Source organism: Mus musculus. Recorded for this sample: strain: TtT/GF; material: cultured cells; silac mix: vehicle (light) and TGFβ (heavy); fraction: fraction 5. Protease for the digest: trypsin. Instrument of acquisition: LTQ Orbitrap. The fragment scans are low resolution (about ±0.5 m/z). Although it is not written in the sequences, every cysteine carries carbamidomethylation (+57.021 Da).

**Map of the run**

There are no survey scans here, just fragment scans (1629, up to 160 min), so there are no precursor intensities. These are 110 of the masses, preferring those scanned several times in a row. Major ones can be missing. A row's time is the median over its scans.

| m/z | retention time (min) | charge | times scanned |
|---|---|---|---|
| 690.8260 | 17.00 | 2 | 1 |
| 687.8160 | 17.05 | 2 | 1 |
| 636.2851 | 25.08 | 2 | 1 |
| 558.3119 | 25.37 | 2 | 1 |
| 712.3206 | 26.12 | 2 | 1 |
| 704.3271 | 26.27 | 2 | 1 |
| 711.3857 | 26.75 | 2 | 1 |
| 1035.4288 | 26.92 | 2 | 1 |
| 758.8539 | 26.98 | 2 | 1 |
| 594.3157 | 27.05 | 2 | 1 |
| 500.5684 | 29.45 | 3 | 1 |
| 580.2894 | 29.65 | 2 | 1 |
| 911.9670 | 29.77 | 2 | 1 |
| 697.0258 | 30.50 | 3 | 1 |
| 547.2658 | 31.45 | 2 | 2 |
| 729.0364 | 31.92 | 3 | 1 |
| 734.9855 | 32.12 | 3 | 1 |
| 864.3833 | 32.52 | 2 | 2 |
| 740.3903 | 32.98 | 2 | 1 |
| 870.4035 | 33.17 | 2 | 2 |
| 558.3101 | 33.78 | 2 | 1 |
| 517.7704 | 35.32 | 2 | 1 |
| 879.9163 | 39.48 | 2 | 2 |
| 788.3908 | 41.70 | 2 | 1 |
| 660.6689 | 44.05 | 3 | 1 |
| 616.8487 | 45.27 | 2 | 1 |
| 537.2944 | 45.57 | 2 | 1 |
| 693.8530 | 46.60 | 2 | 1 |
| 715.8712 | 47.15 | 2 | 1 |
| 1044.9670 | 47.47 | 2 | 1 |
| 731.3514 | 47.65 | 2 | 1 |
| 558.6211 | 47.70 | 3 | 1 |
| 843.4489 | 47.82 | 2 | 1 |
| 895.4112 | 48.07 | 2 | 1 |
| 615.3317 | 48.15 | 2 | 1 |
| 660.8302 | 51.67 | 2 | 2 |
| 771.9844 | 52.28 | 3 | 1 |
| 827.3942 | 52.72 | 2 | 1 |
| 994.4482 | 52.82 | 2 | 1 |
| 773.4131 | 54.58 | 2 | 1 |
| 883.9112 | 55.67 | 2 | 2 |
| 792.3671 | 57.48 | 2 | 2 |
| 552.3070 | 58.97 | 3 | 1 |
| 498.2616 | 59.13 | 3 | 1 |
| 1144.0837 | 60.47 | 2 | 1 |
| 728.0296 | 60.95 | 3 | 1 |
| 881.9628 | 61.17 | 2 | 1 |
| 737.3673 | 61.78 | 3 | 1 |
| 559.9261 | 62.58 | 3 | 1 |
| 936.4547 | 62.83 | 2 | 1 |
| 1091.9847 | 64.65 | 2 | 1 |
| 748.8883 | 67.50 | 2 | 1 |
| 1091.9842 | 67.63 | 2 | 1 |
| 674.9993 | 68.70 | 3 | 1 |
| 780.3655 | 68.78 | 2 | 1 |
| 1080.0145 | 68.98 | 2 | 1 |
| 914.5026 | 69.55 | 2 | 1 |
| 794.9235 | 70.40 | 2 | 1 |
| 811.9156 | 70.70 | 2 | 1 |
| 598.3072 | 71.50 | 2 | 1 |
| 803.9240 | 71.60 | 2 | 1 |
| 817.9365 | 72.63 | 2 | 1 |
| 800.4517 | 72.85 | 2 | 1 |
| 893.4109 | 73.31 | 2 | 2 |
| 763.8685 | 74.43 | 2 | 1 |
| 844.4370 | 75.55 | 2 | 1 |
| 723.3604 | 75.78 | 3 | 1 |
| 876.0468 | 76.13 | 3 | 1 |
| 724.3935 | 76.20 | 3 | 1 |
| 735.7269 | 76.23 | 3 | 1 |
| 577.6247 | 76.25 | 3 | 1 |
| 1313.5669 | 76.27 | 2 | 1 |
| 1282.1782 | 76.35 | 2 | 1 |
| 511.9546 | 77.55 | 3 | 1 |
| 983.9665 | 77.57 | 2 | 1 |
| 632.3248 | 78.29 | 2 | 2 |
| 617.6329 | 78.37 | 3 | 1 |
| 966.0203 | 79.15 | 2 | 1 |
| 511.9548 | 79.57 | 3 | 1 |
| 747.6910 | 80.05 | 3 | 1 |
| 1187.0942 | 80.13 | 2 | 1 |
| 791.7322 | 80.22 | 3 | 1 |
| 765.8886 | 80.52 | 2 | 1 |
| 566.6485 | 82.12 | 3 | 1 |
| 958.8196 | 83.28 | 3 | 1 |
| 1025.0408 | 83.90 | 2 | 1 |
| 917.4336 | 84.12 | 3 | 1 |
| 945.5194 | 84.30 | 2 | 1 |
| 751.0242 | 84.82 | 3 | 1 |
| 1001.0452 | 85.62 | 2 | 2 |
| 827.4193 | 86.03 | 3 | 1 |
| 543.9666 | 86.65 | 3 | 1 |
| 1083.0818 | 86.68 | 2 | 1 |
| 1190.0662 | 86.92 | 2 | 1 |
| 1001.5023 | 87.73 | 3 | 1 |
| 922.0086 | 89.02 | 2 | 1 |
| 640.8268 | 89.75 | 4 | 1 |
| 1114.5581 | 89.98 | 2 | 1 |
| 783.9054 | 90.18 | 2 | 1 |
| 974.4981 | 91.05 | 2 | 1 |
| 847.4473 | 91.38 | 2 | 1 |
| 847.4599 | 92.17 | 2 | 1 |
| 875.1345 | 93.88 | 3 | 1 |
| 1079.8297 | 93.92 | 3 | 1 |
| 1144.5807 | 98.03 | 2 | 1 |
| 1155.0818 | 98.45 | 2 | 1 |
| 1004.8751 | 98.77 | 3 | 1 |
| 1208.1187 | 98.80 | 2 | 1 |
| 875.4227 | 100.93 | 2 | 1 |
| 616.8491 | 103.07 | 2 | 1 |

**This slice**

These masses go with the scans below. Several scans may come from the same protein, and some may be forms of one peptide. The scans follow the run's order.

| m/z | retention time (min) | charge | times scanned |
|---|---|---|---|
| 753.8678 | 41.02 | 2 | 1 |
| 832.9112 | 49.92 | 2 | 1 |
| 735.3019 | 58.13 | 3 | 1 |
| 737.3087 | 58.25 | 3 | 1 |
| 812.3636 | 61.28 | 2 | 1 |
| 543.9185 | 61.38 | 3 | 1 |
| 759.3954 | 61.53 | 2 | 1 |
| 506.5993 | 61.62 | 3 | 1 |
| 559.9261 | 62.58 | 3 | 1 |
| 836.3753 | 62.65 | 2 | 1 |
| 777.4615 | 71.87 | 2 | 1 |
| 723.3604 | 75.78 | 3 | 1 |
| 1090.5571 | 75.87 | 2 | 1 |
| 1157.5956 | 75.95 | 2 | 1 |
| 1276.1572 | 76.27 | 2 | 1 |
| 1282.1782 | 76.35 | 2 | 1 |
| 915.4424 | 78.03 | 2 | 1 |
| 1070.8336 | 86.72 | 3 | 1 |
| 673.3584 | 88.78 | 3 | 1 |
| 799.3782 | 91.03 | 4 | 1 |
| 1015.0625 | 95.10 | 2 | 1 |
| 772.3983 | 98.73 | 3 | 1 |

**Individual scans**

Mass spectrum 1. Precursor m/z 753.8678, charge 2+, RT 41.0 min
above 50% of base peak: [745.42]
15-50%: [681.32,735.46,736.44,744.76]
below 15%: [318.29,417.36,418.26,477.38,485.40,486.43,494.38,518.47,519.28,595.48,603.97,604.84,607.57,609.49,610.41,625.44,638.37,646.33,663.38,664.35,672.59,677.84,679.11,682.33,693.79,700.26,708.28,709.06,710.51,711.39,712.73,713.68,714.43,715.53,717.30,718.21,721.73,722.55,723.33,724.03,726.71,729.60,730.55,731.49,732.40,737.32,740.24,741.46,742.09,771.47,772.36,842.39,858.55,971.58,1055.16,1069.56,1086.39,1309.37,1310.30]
Fragment matches: y2 (318.29), y3 (417.36), y3 isotope (418.26), y9^2 (486.43), y11^2 (625.44), y12-18^2 or y12-17^2 (681.32), a6 (708.28), y6 (714.43), y6 isotope (715.53), precursor-18^2 (744.76), y7 (771.47), y7 isotope (772.36), y8 (842.39), y9 (971.58)
Best candidate: QEYDEAGPSIVHR(+6.02) [99%]
Source protein: Actin, alpha skeletal muscle (Acta1, P68134) (or a close relative)

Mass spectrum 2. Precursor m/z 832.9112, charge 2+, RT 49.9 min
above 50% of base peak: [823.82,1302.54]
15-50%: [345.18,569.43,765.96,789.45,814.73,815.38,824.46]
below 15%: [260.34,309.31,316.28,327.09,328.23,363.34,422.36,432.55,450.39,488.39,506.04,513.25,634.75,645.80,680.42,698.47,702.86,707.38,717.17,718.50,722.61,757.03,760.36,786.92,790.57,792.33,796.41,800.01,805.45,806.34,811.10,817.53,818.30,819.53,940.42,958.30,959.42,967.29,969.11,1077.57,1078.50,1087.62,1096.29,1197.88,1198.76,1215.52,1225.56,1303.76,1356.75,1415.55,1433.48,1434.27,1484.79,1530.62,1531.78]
Fragment matches: y2 (309.31), b3-18 (345.18), b4 (450.39), y4 (569.43), y5-18 (680.42), y5 (698.47), b6 (707.38), y11^2 (717.17), y12^2 (765.96), precursor-18^2 (823.82), y7-18 (940.42), y7 (958.30), y7 isotope (959.42), b8 (967.29), y8 (1087.62), b9 (1096.29), b10-18 (1225.56), y10 (1302.54), b11 (1356.75), y11-18 (1415.55), y11 (1433.48), y12 (1530.62), y12 isotope (1531.78)
Best candidate: K(+6.02)PMSQEEMEFIQR(+6.02) [99%]
Source protein: Alpha-ketoglutarate dehydrogenase component 4 (Kgd4, Q9CQX8)

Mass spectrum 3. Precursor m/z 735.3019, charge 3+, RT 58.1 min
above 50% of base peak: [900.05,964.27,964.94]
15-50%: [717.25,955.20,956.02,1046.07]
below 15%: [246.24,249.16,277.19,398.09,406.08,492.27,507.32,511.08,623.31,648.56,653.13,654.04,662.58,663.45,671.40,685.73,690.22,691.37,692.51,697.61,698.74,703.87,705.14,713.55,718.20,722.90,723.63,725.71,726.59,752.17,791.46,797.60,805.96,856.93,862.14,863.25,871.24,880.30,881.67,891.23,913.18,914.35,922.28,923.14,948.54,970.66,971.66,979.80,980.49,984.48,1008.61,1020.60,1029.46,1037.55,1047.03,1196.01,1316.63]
Fragment matches: y2 (246.24), a2 (249.16), b2 (277.19), b3 (406.08), y4 (492.27), y5 (623.31), b12^2 (726.59), b13^2 (791.46), y13^2 (805.96), b14^2 (856.93), y7 (880.30), y15^2 (900.05), y16^2 (964.27), b16^2 (979.80), y8 (1008.61), b17^2 (1029.46), y17^2 (1046.07)
Best candidate: IYEGMMHSSCQQEMMDVK [99%]
Source protein: Acyl-protein thioesterase 1 (Lypla1, P97823)

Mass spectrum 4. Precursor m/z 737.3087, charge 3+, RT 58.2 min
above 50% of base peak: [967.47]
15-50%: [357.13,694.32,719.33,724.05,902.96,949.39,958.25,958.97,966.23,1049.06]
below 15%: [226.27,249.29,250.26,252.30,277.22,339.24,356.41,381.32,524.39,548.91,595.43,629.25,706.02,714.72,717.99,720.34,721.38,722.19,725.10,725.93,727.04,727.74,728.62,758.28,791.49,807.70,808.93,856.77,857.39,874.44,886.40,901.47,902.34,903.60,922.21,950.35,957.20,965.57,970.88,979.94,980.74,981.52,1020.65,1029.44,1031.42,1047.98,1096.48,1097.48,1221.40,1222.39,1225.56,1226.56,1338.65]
Against scan 3, this peptide measures about 6.02 Da heavier. The peaks in common include that scan's b2, b13^2, b14^2, b16^2 and b17^2. Moved by the same mass, divided by the ion's charge: scan 3's y2 to 252.30, y5 to 629.25, y7 to 886.40, y13^2 to 808.93, y15^2 to 902.96.
Fragment matches: y2 (252.30), b2 (277.22), y5 (629.25), y6 (758.28), b13^2 (791.49), y13^2 (808.93), b14^2 (856.77), y14^2 (874.44), y7 (886.40), y15^2 (902.96), b15^2 (922.21), b8 (949.39), b8 isotope (950.35), y16-18^2 (958.25), y16^2 (967.47), b16^2 (979.94), b17^2 (1029.44), y17^2 (1049.06)
Best candidate: IYEGMMHSSCQQEMMDVK(+6.02) [99%]
Source protein: Acyl-protein thioesterase 1 (Lypla1, P97823)

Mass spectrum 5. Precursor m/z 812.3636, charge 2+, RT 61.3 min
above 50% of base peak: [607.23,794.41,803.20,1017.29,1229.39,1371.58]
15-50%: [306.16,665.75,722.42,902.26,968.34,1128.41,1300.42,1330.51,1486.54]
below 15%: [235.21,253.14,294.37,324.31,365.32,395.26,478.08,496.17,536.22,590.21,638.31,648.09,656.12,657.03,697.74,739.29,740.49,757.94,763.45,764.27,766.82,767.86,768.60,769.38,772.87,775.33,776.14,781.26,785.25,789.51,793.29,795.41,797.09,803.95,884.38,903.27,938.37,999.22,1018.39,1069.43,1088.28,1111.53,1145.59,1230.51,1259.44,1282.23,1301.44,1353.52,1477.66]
Fragment matches: b2 (253.14), b3-18 (306.16), y3 (365.32), b4 (395.26), b5-18 (478.08), b5 (496.17), y5 (536.22), y6-17 (590.21), y6 (607.23), b6-18 (638.31), b6 (656.12), b6 isotope (657.03), b13^2 (665.75), y7 (722.42), b7-18 (785.25), b8-18 (884.38), b8 (902.26), b8 isotope (903.27), y9 (968.34), b9-18 (999.22), b9 (1017.29), b9 isotope (1018.39), b10 (1088.28), y10 (1128.41), b11 (1145.59), y11 (1229.39), y11 isotope (1230.51), b12 (1259.44), y12 (1300.42), y12 isotope (1301.44), b13 (1330.51), y13-18 (1353.52), y13 (1371.58), b14 (1477.66), y14 (1486.54)
Best candidate: HDAATCFVDAGNAFK [99%]
Source protein: Alpha-soluble NSF attachment protein (Napa, Q9DB05)

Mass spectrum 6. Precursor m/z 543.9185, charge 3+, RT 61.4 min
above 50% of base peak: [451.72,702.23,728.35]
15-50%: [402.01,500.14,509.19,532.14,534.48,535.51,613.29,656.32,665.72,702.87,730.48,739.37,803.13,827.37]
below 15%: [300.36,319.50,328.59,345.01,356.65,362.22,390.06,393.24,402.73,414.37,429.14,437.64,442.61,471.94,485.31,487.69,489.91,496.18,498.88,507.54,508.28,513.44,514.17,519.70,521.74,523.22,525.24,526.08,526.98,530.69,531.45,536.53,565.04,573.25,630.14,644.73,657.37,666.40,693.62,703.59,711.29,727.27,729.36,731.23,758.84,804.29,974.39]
Relative to scan 5, this peptide measures about 6.02 Da heavier. Recurring here: scan 5's b5, b6 and b13^2. Moved by the same mass: that scan's y6 to 613.29, y7 to 728.35, y9 to 974.39.
Fragment matches: y2 (300.36), b7^2 (402.01), y8^2 (414.37), b8^2 (451.72), y4 (485.31), y9^2 (487.69), b5 (496.18), b9-18^2 (500.14), b9^2 (509.19), y5-17 (525.24), b11^2 (573.25), y6 (613.29), b6 (656.32), b6 isotope (657.37), b13^2 (665.72), y7 (728.35), y7 isotope (729.36), b14-18^2 (730.48), b14^2 (739.37), b7 (803.13), b7 isotope (804.29), y8 (827.37), y9 (974.39)
Best candidate: HDAATCFVDAGNAFK(+6.02) [99%]
Source protein: Alpha-soluble NSF attachment protein (Napa, Q9DB05)

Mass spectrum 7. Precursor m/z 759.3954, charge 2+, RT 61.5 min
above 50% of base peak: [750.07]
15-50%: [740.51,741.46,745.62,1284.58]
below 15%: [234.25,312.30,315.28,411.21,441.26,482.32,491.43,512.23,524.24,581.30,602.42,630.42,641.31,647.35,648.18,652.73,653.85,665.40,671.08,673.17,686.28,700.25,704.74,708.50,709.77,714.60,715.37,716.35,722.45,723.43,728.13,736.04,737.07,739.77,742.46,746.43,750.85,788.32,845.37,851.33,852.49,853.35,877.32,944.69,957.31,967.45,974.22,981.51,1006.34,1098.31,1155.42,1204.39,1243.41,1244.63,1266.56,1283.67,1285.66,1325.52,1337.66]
Fragment matches: y3 (441.26), y4 (512.23), y5 (641.31), b6-18 (647.35), b6 (665.40), y12^2 (709.77), y6-18 (722.45), y6 (740.51), precursor-18^2 (750.07), y7 (853.35), b8 (877.32), y8 (967.45), b9 (1006.34), y10 (1155.42), y11-18 (1266.56), y11 (1284.58), y11 isotope (1285.66), b12 (1337.66)
Best candidate: VK(+6.02)EGMNIVEAMER(+6.02) [99%]
Source protein: Peptidyl-prolyl cis-trans isomerase A (Ppia, P17742)

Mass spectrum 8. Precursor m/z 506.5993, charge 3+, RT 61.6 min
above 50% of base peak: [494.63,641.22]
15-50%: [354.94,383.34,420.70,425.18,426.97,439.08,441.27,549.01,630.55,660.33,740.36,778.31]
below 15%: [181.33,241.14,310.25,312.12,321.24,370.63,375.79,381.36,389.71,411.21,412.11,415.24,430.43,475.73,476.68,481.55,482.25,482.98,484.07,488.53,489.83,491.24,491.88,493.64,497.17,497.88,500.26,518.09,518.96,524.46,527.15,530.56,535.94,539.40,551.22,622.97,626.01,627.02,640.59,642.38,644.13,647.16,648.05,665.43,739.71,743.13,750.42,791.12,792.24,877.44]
Same neutral mass as scan 7, at another charge and at about the same time. The peaks in common include scan 7's b6, b8, y3, y5 and y6.
Fragment matches: y2 (310.25), y6^2 (370.63), b7^2 (389.71), y7^2 (426.97), b8-18^2 (430.43), b8^2 (439.08), y3 (441.27), b9-18^2 (494.63), b10^2 (539.40), b5 (551.22), y5 (641.22), y5 isotope (642.38), b12-18^2 (660.33), b6 (665.43), y6 (740.36), b7 (778.31), b8 (877.44)
Best candidate: VK(+6.02)EGMNIVEAMER(+6.02) [99%]
Source protein: Peptidyl-prolyl cis-trans isomerase A (Ppia, P17742)

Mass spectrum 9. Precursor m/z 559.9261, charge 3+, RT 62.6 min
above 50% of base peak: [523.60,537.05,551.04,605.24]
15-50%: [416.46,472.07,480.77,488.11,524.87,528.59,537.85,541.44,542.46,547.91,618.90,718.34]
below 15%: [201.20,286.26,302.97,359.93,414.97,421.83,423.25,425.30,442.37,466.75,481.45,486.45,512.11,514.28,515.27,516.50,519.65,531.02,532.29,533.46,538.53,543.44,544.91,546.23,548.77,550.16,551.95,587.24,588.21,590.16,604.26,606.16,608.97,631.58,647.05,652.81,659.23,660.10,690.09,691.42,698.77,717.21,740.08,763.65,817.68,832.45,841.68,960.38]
Fragment matches: b8^2 (480.77), y7^2 (481.45), b9^2 (537.05), y8^2 (546.23), y4-18 (587.24), b5 or y4-17 (588.21), y4 (605.24), y4 isotope (606.16), b10^2 (618.90), b11^2 (698.77), b6 (717.21), y5 (718.34), b7 (832.45), b8 (960.38)
Best candidate: GHFFVEDQIYCEK(+6.02) [99%]
Source protein: PDZ and LIM domain protein 1 (Pdlim1, O70400)

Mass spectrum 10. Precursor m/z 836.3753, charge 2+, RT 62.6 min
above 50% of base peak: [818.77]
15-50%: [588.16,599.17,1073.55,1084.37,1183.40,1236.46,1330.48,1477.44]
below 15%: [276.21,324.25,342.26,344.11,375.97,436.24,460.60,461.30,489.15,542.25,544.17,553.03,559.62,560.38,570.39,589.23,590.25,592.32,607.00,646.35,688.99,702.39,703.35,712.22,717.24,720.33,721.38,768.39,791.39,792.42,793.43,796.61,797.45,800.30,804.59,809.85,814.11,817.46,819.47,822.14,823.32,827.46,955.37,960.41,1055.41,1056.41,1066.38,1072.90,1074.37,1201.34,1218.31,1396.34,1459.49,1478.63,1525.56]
Compared with scan 9, this peptide measures about 6.02 Da lighter. The peaks in common include scan 9's b6 and b8. Shifted by that mass: scan 9's y4 to 599.17, y5 to 712.22.
Fragment matches: b3 (342.26), y3 (436.24), b4 (489.15), b5 (588.16), b5 isotope (589.23), y4 (599.17), y5 (712.22), b6 (717.24), y6-17 (823.32), precursor-18^2 (827.46), y7 (955.37), b8 (960.41), b9-18 (1055.41), y8-18 (1066.38), b9 (1073.55), b9 isotope (1074.37), y8 (1084.37), y9 (1183.40), b10 (1236.46), y10 (1330.48), y11 (1477.44), y11 isotope (1478.63), b12 (1525.56)
Best candidate: GHFFVEDQIYCEK [99%]
Source protein: PDZ and LIM domain protein 1 (Pdlim1, O70400)

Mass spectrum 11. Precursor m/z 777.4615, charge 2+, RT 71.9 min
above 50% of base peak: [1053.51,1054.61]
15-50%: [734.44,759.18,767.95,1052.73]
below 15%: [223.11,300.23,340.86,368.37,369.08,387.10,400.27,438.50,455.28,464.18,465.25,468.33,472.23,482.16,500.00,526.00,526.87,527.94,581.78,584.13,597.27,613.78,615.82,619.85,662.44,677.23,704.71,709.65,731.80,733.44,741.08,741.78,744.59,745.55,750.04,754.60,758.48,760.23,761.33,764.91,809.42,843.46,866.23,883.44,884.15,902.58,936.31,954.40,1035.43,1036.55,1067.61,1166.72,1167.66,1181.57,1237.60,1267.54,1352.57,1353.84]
Fragment matches: b4-18 (369.08), b4 (387.10), y3 (400.27), a5 (472.23), b5-18 (482.16), b6 (597.27), y12^2 (677.23), y13^2 (734.44), b8 (809.42), y9 (1054.61), b12 (1267.54), y12 (1353.84)
Best candidate: SLGEIPIVESEIK(+6.02)K(+6.02) [99%]
Source protein: Coatomer subunit beta (Copb1, Q9JIF7)

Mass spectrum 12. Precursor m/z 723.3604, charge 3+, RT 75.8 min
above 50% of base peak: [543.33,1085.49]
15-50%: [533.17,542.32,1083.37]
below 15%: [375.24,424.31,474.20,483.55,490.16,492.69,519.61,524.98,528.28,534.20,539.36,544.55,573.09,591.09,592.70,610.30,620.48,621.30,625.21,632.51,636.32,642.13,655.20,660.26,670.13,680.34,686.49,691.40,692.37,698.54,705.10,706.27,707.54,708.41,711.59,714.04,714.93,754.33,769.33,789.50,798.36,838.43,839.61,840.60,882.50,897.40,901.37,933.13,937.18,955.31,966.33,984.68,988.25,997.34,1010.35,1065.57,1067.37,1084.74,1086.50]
Fragment matches: b4 (424.31), y4 (490.16), b9^2 (492.69), b10-18^2 (533.17), b10^2 (542.32), y9^2 (543.33), y5 (591.09), y10^2 (592.70), y11^2 (636.32), y6 (754.33), b7 (798.36), b8 or b16^2 (897.40), y7 (901.37), b9-18 (966.33), y8 (988.25), b18^2 (997.34), y9-18 (1067.37), b10 (1083.37), y9 (1085.49), y9 isotope (1086.50)
Best candidate: KPVVDCVVSVPSFYTDAER [99%]
Source protein: Heat shock 70 kDa protein 4 (Hspa4, Q61316)

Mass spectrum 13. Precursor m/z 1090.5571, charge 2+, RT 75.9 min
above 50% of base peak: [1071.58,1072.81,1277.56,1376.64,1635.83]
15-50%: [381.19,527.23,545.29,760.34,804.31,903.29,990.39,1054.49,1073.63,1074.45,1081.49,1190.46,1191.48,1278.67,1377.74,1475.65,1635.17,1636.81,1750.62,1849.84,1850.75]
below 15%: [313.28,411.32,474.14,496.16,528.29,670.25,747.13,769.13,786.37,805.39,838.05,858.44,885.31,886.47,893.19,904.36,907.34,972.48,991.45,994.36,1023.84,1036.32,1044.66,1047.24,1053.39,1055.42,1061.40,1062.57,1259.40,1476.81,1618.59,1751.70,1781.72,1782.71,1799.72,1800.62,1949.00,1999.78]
Fragment matches: b3-18 (313.28), y3 (381.19), y4 (496.16), b5-18 (527.23), b5 (545.29), y6 (760.34), b7-18 (786.37), b7 (804.31), b7 isotope (805.39), b8-18 (885.31), b8 (903.29), b8 isotope (904.36), y7 (907.34), b9-18 (972.48), b9 (990.39), b9 isotope (991.45), y8 (994.36), b10-18 (1071.58), precursor-18^2 (1081.49), y10 (1190.46), y10 isotope (1191.48), y11 (1277.56), y11 isotope (1278.67), y12 (1376.64), y12 isotope (1377.74), y13 (1475.65), y13 isotope (1476.81), y14-17 (1618.59), y14 (1635.83), y14 isotope (1636.81), y15 (1750.62), y15 isotope (1751.70), b16 (1799.72), b16 isotope (1800.62), y16 (1849.84), y16 isotope (1850.75), y17 (1949.00)
Best candidate: K(+6.02)PVVDCVVSVPSFYTDAER(+6.02) [99%]
Source protein: Heat shock 70 kDa protein 4 (Hspa4, Q61316)

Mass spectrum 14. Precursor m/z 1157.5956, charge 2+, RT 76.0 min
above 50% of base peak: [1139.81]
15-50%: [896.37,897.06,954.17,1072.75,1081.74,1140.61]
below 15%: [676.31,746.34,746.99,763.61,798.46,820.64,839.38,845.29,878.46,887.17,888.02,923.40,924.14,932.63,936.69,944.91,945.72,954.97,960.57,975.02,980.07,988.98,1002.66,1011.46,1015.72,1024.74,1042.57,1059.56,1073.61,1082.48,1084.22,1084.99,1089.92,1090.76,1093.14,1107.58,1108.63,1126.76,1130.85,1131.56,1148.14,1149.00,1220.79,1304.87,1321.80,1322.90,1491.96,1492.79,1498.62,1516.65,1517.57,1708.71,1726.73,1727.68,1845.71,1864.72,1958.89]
Fragment matches: b6-18 (676.31), y13^2 (746.34), y7 (798.46), y15^2 (839.38), y16^2 (896.37), y17^2 (954.17), y8 (960.57), b17^2 (988.98), b19-18^2 (1072.75), b19^2 (1081.74), y9-17 (1090.76), y19^2 (1093.14), y9 (1107.58), y9 isotope (1108.63), y10 (1220.79), y11 (1321.80), y11 isotope (1322.90), y13 (1491.96), y13 isotope (1492.79), b13-18 (1498.62), b13 (1516.65), b13 isotope (1517.57), b15-18 (1708.71), b17-18 (1958.89)
Best candidate: EYDDNGEGITIFR(+6.02)PLHLANK(+6.02) [99%]
Source protein: Protein disulfide-isomerase A3 (Pdia3, P27773)

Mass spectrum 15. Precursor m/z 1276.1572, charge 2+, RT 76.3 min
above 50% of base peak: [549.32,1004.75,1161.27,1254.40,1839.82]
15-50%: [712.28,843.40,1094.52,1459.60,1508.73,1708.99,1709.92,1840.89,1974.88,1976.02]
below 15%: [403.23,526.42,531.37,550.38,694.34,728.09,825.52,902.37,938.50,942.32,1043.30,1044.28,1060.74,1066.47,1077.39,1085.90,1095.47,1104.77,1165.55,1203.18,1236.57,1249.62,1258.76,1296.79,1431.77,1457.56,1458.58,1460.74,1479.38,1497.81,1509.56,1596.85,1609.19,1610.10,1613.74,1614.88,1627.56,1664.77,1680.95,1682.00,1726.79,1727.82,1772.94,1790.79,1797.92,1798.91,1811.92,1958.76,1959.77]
Fragment matches: y5-18 (531.37), y5 (549.32), y5 isotope (550.38), y6-18 (694.34), y6 (712.28), b8 (825.52), y7 (843.40), b9 (938.50), y8 (942.32), y18^2 (1004.75), y9 (1043.30), y9 isotope (1044.28), a10 (1066.47), b10-17 (1077.39), b10 (1094.52), b10 isotope (1095.47), y20^2 (1104.77), y21^2 (1161.27), b22^2 (1203.18), y13 (1457.56), y13 isotope (1458.58), b14 (1508.73), b14 isotope (1509.56), y14-17 (1596.85), y14 (1613.74), y14 isotope (1614.88), a16 (1680.95), b16 (1708.99), b16 isotope (1709.92), y15 (1726.79), y15 isotope (1727.82), y16 (1797.92), y16 isotope (1798.91), a17 (1811.92), b17 (1839.82), b17 isotope (1840.89), a18 (1974.88)
Best candidate: TELAEPIAIRPTSETVMYPAYAK [99%]
Source protein: Bifunctional glutamate/proline--tRNA ligase (Eprs1, Q8CGC7)

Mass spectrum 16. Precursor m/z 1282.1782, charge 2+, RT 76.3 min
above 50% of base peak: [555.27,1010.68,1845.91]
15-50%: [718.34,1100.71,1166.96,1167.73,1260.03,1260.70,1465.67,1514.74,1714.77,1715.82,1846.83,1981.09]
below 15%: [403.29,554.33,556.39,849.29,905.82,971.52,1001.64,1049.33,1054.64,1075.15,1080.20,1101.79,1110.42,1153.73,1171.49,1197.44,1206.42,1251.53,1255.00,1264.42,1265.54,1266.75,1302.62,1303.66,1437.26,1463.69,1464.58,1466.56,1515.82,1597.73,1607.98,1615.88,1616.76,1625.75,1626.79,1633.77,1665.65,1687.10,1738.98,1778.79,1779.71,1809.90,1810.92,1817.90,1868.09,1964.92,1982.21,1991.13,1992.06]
Relative to scan 15, the neutral mass is about 12.04 Da heavier. Moved by the same mass, divided by the ion's charge: that scan's y14 to 1625.75, y15 to 1738.98, y16 to 1809.90, y18^2 to 1010.68, y21^2 to 1166.96.
Fragment matches: y5 (555.27), y5 isotope (556.39), y6 (718.34), y7 (849.29), y18-18^2 (1001.64), y18^2 (1010.68), y9 (1049.33), y19^2 (1075.15), b10 (1100.71), b10 isotope (1101.79), y21^2 (1166.96), y13 (1463.69), y13 isotope (1464.58), b14 (1514.74), b14 isotope (1515.82), b15-18 (1597.73), b15 (1615.88), b15 isotope (1616.76), y14 (1625.75), y14 isotope (1626.79), b16 (1714.77), b16 isotope (1715.82), y15 (1738.98), y16 (1809.90), y16 isotope (1810.92), a17 (1817.90), b17 (1845.91), b17 isotope (1846.83)
Best candidate: TELAEPIAIR(+6.02)PTSETVMYPAYAK(+6.02) [99%]
Source protein: Bifunctional glutamate/proline--tRNA ligase (Eprs1, Q8CGC7)

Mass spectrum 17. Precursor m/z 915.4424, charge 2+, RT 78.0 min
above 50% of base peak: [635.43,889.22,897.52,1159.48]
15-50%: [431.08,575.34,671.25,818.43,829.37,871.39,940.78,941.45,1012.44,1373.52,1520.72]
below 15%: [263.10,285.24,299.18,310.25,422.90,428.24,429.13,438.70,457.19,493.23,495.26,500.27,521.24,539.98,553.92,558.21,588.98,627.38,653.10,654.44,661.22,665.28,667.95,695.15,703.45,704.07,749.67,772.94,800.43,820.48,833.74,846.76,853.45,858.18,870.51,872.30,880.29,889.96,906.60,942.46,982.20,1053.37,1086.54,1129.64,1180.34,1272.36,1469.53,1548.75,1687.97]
Fragment matches: b3 (310.25), b4 (457.19), y4 (500.27), b5 (558.21), b6-18 (653.10), b6 (671.25), b7-18 (800.43), b7 (818.43), y14-18^2 (820.48), y14^2 (829.37), y15^2 (858.18), b8-18 (871.39), b8-18 isotope (872.30), b8 (889.22), precursor-18^2 (906.60), y8 (941.45), y8 isotope (942.46), y9 (1012.44), y10 (1159.48), y12 or a13 (1373.52), y13 (1520.72), b14 (1548.75)
Best candidate: DGHFTLFAPTNEAFEK(+6.02) [99%]
Source protein: Periostin (Postn, Q62009)

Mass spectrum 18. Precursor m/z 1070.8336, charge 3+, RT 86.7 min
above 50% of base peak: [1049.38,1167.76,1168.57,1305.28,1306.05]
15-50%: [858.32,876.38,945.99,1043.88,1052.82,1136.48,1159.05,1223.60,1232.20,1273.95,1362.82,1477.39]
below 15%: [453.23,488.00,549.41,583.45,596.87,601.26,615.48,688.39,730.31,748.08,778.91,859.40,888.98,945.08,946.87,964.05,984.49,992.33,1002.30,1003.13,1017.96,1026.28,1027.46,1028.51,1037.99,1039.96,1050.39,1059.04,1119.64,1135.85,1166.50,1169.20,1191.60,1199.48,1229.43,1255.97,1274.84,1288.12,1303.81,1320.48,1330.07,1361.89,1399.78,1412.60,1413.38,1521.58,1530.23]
Fragment matches: b4 (488.00), b5 (601.26), y10^2 (615.48), b6-18 (730.31), b7-18 (858.32), b7 (876.38), y17^2 (945.99), y18^2 (1002.30), y20^2 (1119.64), y21-18^2 (1159.05), b21-17^2 or b21-18^2 (1166.50), y21^2 (1167.76), y10 (1229.43), y22^2 (1232.20), y23^2 (1306.05), b11 (1320.48), y12 (1399.78), y25^2 (1412.60), y26^2 (1477.39)
Best candidate: CPETLFQPSFIGM(+15.99)ESAGIHETTYNSIMK(+6.02) [85%]
Source protein: Actin, alpha skeletal muscle (Acta1, P68134) (or a close relative)

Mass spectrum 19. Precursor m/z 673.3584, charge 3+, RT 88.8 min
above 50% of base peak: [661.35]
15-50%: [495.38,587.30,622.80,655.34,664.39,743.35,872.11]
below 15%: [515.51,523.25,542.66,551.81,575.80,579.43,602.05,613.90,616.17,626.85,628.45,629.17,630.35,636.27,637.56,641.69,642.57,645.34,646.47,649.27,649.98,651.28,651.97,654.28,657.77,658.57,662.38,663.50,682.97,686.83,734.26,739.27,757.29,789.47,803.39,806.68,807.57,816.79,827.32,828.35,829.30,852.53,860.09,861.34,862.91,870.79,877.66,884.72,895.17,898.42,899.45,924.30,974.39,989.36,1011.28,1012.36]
Fragment matches: y9^2 (495.38), y5 (523.25), y10^2 (551.81), y11^2 (587.30), y12^2 (622.80), y6 (636.27), y13^2 (686.83), y14^2 (743.35), b7-17 (828.35), b7-17 isotope (829.30), y8 (852.53), b16-18^2 (860.09), y16^2 (872.11), b8-18 (898.42), y9 (989.36)
Best candidate: QFEQLQAAIHTDLGALEK(+6.02) [99%]
Source protein: MLV-related proviral Env polyprotein (P10404)

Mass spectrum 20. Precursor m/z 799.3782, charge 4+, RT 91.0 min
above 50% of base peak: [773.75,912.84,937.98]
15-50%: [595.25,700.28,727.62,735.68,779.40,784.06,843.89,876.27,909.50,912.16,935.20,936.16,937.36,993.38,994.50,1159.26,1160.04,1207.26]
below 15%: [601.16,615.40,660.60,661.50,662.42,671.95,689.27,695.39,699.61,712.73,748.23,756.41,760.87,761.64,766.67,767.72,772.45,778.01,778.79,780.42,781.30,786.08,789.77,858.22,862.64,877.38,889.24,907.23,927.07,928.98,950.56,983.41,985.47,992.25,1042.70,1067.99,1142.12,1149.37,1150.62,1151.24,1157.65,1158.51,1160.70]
Against scan 18, this peptide measures about 16.00 Da lighter. The peaks in common include scan 18's b5, b7 and y10^2. Moved by the same mass, divided by the ion's charge: scan 18's y17^2 to 937.98, y21^2 to 1160.04.
Fragment matches: b5 (601.16), y10^2 (615.40), y11^2 (671.95), y12^2 (700.28), b6 (748.23), y21^3 (773.75), y14^2 (779.40), y15^2 (843.89), b7-18 (858.22), b7 (876.27), b7 isotope (877.38), y16^2 (909.50), b17^2 (927.07), y17^2 (937.98), b18^2 (983.41), y19^2 (1067.99), y21^2 (1160.04), b10 (1207.26)
Best candidate: CPETLFQPSFIGMESAGIHETTYNSIMK(+6.02) [99%]
Source protein: Actin, alpha skeletal muscle (Acta1, P68134) (or a close relative)

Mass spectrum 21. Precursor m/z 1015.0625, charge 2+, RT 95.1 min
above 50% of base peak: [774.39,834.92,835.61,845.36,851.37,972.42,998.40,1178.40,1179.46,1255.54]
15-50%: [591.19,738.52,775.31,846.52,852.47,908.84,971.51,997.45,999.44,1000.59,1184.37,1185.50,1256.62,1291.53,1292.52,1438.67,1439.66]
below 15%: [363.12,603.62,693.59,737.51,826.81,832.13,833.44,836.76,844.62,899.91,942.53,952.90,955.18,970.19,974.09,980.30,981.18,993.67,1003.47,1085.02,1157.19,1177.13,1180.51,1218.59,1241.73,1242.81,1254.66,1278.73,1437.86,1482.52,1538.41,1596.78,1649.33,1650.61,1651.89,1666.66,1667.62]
Fragment matches: y3 (363.12), b5 (591.19), b6 (738.52), y7 (774.39), y7 isotope (775.31), b7-18 (833.44), y8 (845.36), y8 isotope (846.52), b7 (851.37), b7 isotope (852.47), b8-18 (980.30), b8 (998.40), b8 isotope (999.44), y10 (1178.40), y10 isotope (1179.46), b9 (1184.37), b9 isotope (1185.50), b10 (1255.54), b10 isotope (1256.62), y11 (1291.53), y11 isotope (1292.52), y12 (1438.67), y12 isotope (1439.66), y14 (1650.61), b14 (1666.66), b14 isotope (1667.62)
Best candidate: K(+6.02)EDLVFIFWAPENAPLK(+6.02) [99%]
Source protein: Cofilin-1 (Cfl1, P18760)

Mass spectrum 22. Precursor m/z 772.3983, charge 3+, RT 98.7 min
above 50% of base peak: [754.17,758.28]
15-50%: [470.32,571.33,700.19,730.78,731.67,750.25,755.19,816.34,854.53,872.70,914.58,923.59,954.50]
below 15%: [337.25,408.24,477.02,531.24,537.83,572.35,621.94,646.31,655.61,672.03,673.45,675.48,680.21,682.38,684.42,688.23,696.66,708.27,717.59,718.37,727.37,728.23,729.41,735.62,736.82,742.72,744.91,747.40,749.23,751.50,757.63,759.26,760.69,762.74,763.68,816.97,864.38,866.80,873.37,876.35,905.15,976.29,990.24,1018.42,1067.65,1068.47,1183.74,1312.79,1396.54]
Fragment matches: y3 (337.25), y4 (408.24), y5 (571.33), y5 isotope (572.35), y6 (684.42), y13-17^2 or y13-18^2 (718.37), y13^2 (727.37), b13^2 (731.67), b14-18^2 (758.28), y14^2 (762.74), b15^2 (816.34), y8 (854.53), b16^2 (873.37), y16^2 (876.35), b17^2 (954.50), b9 (976.29), b18^2 (990.24), b19^2 (1018.42)
Best candidate: QGQYSPMAIEEQVAVIYAGVR(+6.02) [98%]
Source protein: ATP synthase F(1) complex subunit alpha, mitochondrial (Atp5f1a, Q03265)

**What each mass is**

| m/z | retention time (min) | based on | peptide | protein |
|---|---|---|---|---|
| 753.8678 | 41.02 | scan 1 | QEYDEAGPSIVHR(+6.02) | Acta1 (or a close relative) |
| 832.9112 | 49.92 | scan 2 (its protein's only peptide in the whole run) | K(+6.02)PMSQEEMEFIQR(+6.02) | Kgd4 (rests on one peptide) |
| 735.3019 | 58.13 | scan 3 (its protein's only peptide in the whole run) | IYEGMMHSSCQQEMMDVK | Lypla1 (rests on one peptide) |
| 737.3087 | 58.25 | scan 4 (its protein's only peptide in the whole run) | IYEGMMHSSCQQEMMDVK(+6.02) | Lypla1 (rests on one peptide) |
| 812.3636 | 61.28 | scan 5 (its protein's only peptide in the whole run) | HDAATCFVDAGNAFK | Napa (rests on one peptide) |
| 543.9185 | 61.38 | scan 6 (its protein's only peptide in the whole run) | HDAATCFVDAGNAFK(+6.02) | Napa (rests on one peptide) |
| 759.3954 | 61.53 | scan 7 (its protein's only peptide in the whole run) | VK(+6.02)EGMNIVEAMER(+6.02) | Ppia (rests on one peptide) |
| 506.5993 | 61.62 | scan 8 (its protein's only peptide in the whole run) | VK(+6.02)EGMNIVEAMER(+6.02) | Ppia (rests on one peptide) |
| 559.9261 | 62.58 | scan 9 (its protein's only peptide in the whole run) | GHFFVEDQIYCEK(+6.02) | Pdlim1 (rests on one peptide) |
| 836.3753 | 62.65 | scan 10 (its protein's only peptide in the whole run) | GHFFVEDQIYCEK | Pdlim1 (rests on one peptide) |
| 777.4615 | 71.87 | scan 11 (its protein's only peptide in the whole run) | SLGEIPIVESEIK(+6.02)K(+6.02) | Copb1 (rests on one peptide) |
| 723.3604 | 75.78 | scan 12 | KPVVDCVVSVPSFYTDAER | Hspa4 |
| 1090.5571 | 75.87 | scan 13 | K(+6.02)PVVDCVVSVPSFYTDAER(+6.02) | Hspa4 |
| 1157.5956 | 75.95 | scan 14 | EYDDNGEGITIFR(+6.02)PLHLANK(+6.02) | Pdia3 |
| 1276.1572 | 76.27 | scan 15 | TELAEPIAIRPTSETVMYPAYAK | Eprs1 |
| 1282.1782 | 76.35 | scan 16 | TELAEPIAIR(+6.02)PTSETVMYPAYAK(+6.02) | Eprs1 |
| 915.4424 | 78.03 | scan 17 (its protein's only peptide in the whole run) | DGHFTLFAPTNEAFEK(+6.02) | Postn (rests on one peptide) |
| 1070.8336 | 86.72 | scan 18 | CPETLFQPSFIGM(+15.99)ESAGIHETTYNSIMK(+6.02) | Acta1 (or a close relative) |
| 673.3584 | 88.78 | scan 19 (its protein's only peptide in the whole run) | QFEQLQAAIHTDLGALEK(+6.02) | MLV-related proviral Env polyprotein (P10404) (rests on one peptide) |
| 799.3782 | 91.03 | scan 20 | CPETLFQPSFIGMESAGIHETTYNSIMK(+6.02) | Acta1 (or a close relative) |
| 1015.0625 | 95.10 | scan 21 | K(+6.02)EDLVFIFWAPENAPLK(+6.02) | Cfl1 |
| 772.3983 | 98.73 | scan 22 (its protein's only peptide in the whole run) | QGQYSPMAIEEQVAVIYAGVR(+6.02) | Atp5f1a (rests on one peptide) |

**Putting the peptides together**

- Scans 1, 18 and 20: 2 peptides of Actin, alpha skeletal muscle (Acta1, P68134). These scans cover residues 259-286 and 362-374 of its 377 residues. Each could also come from a close relative.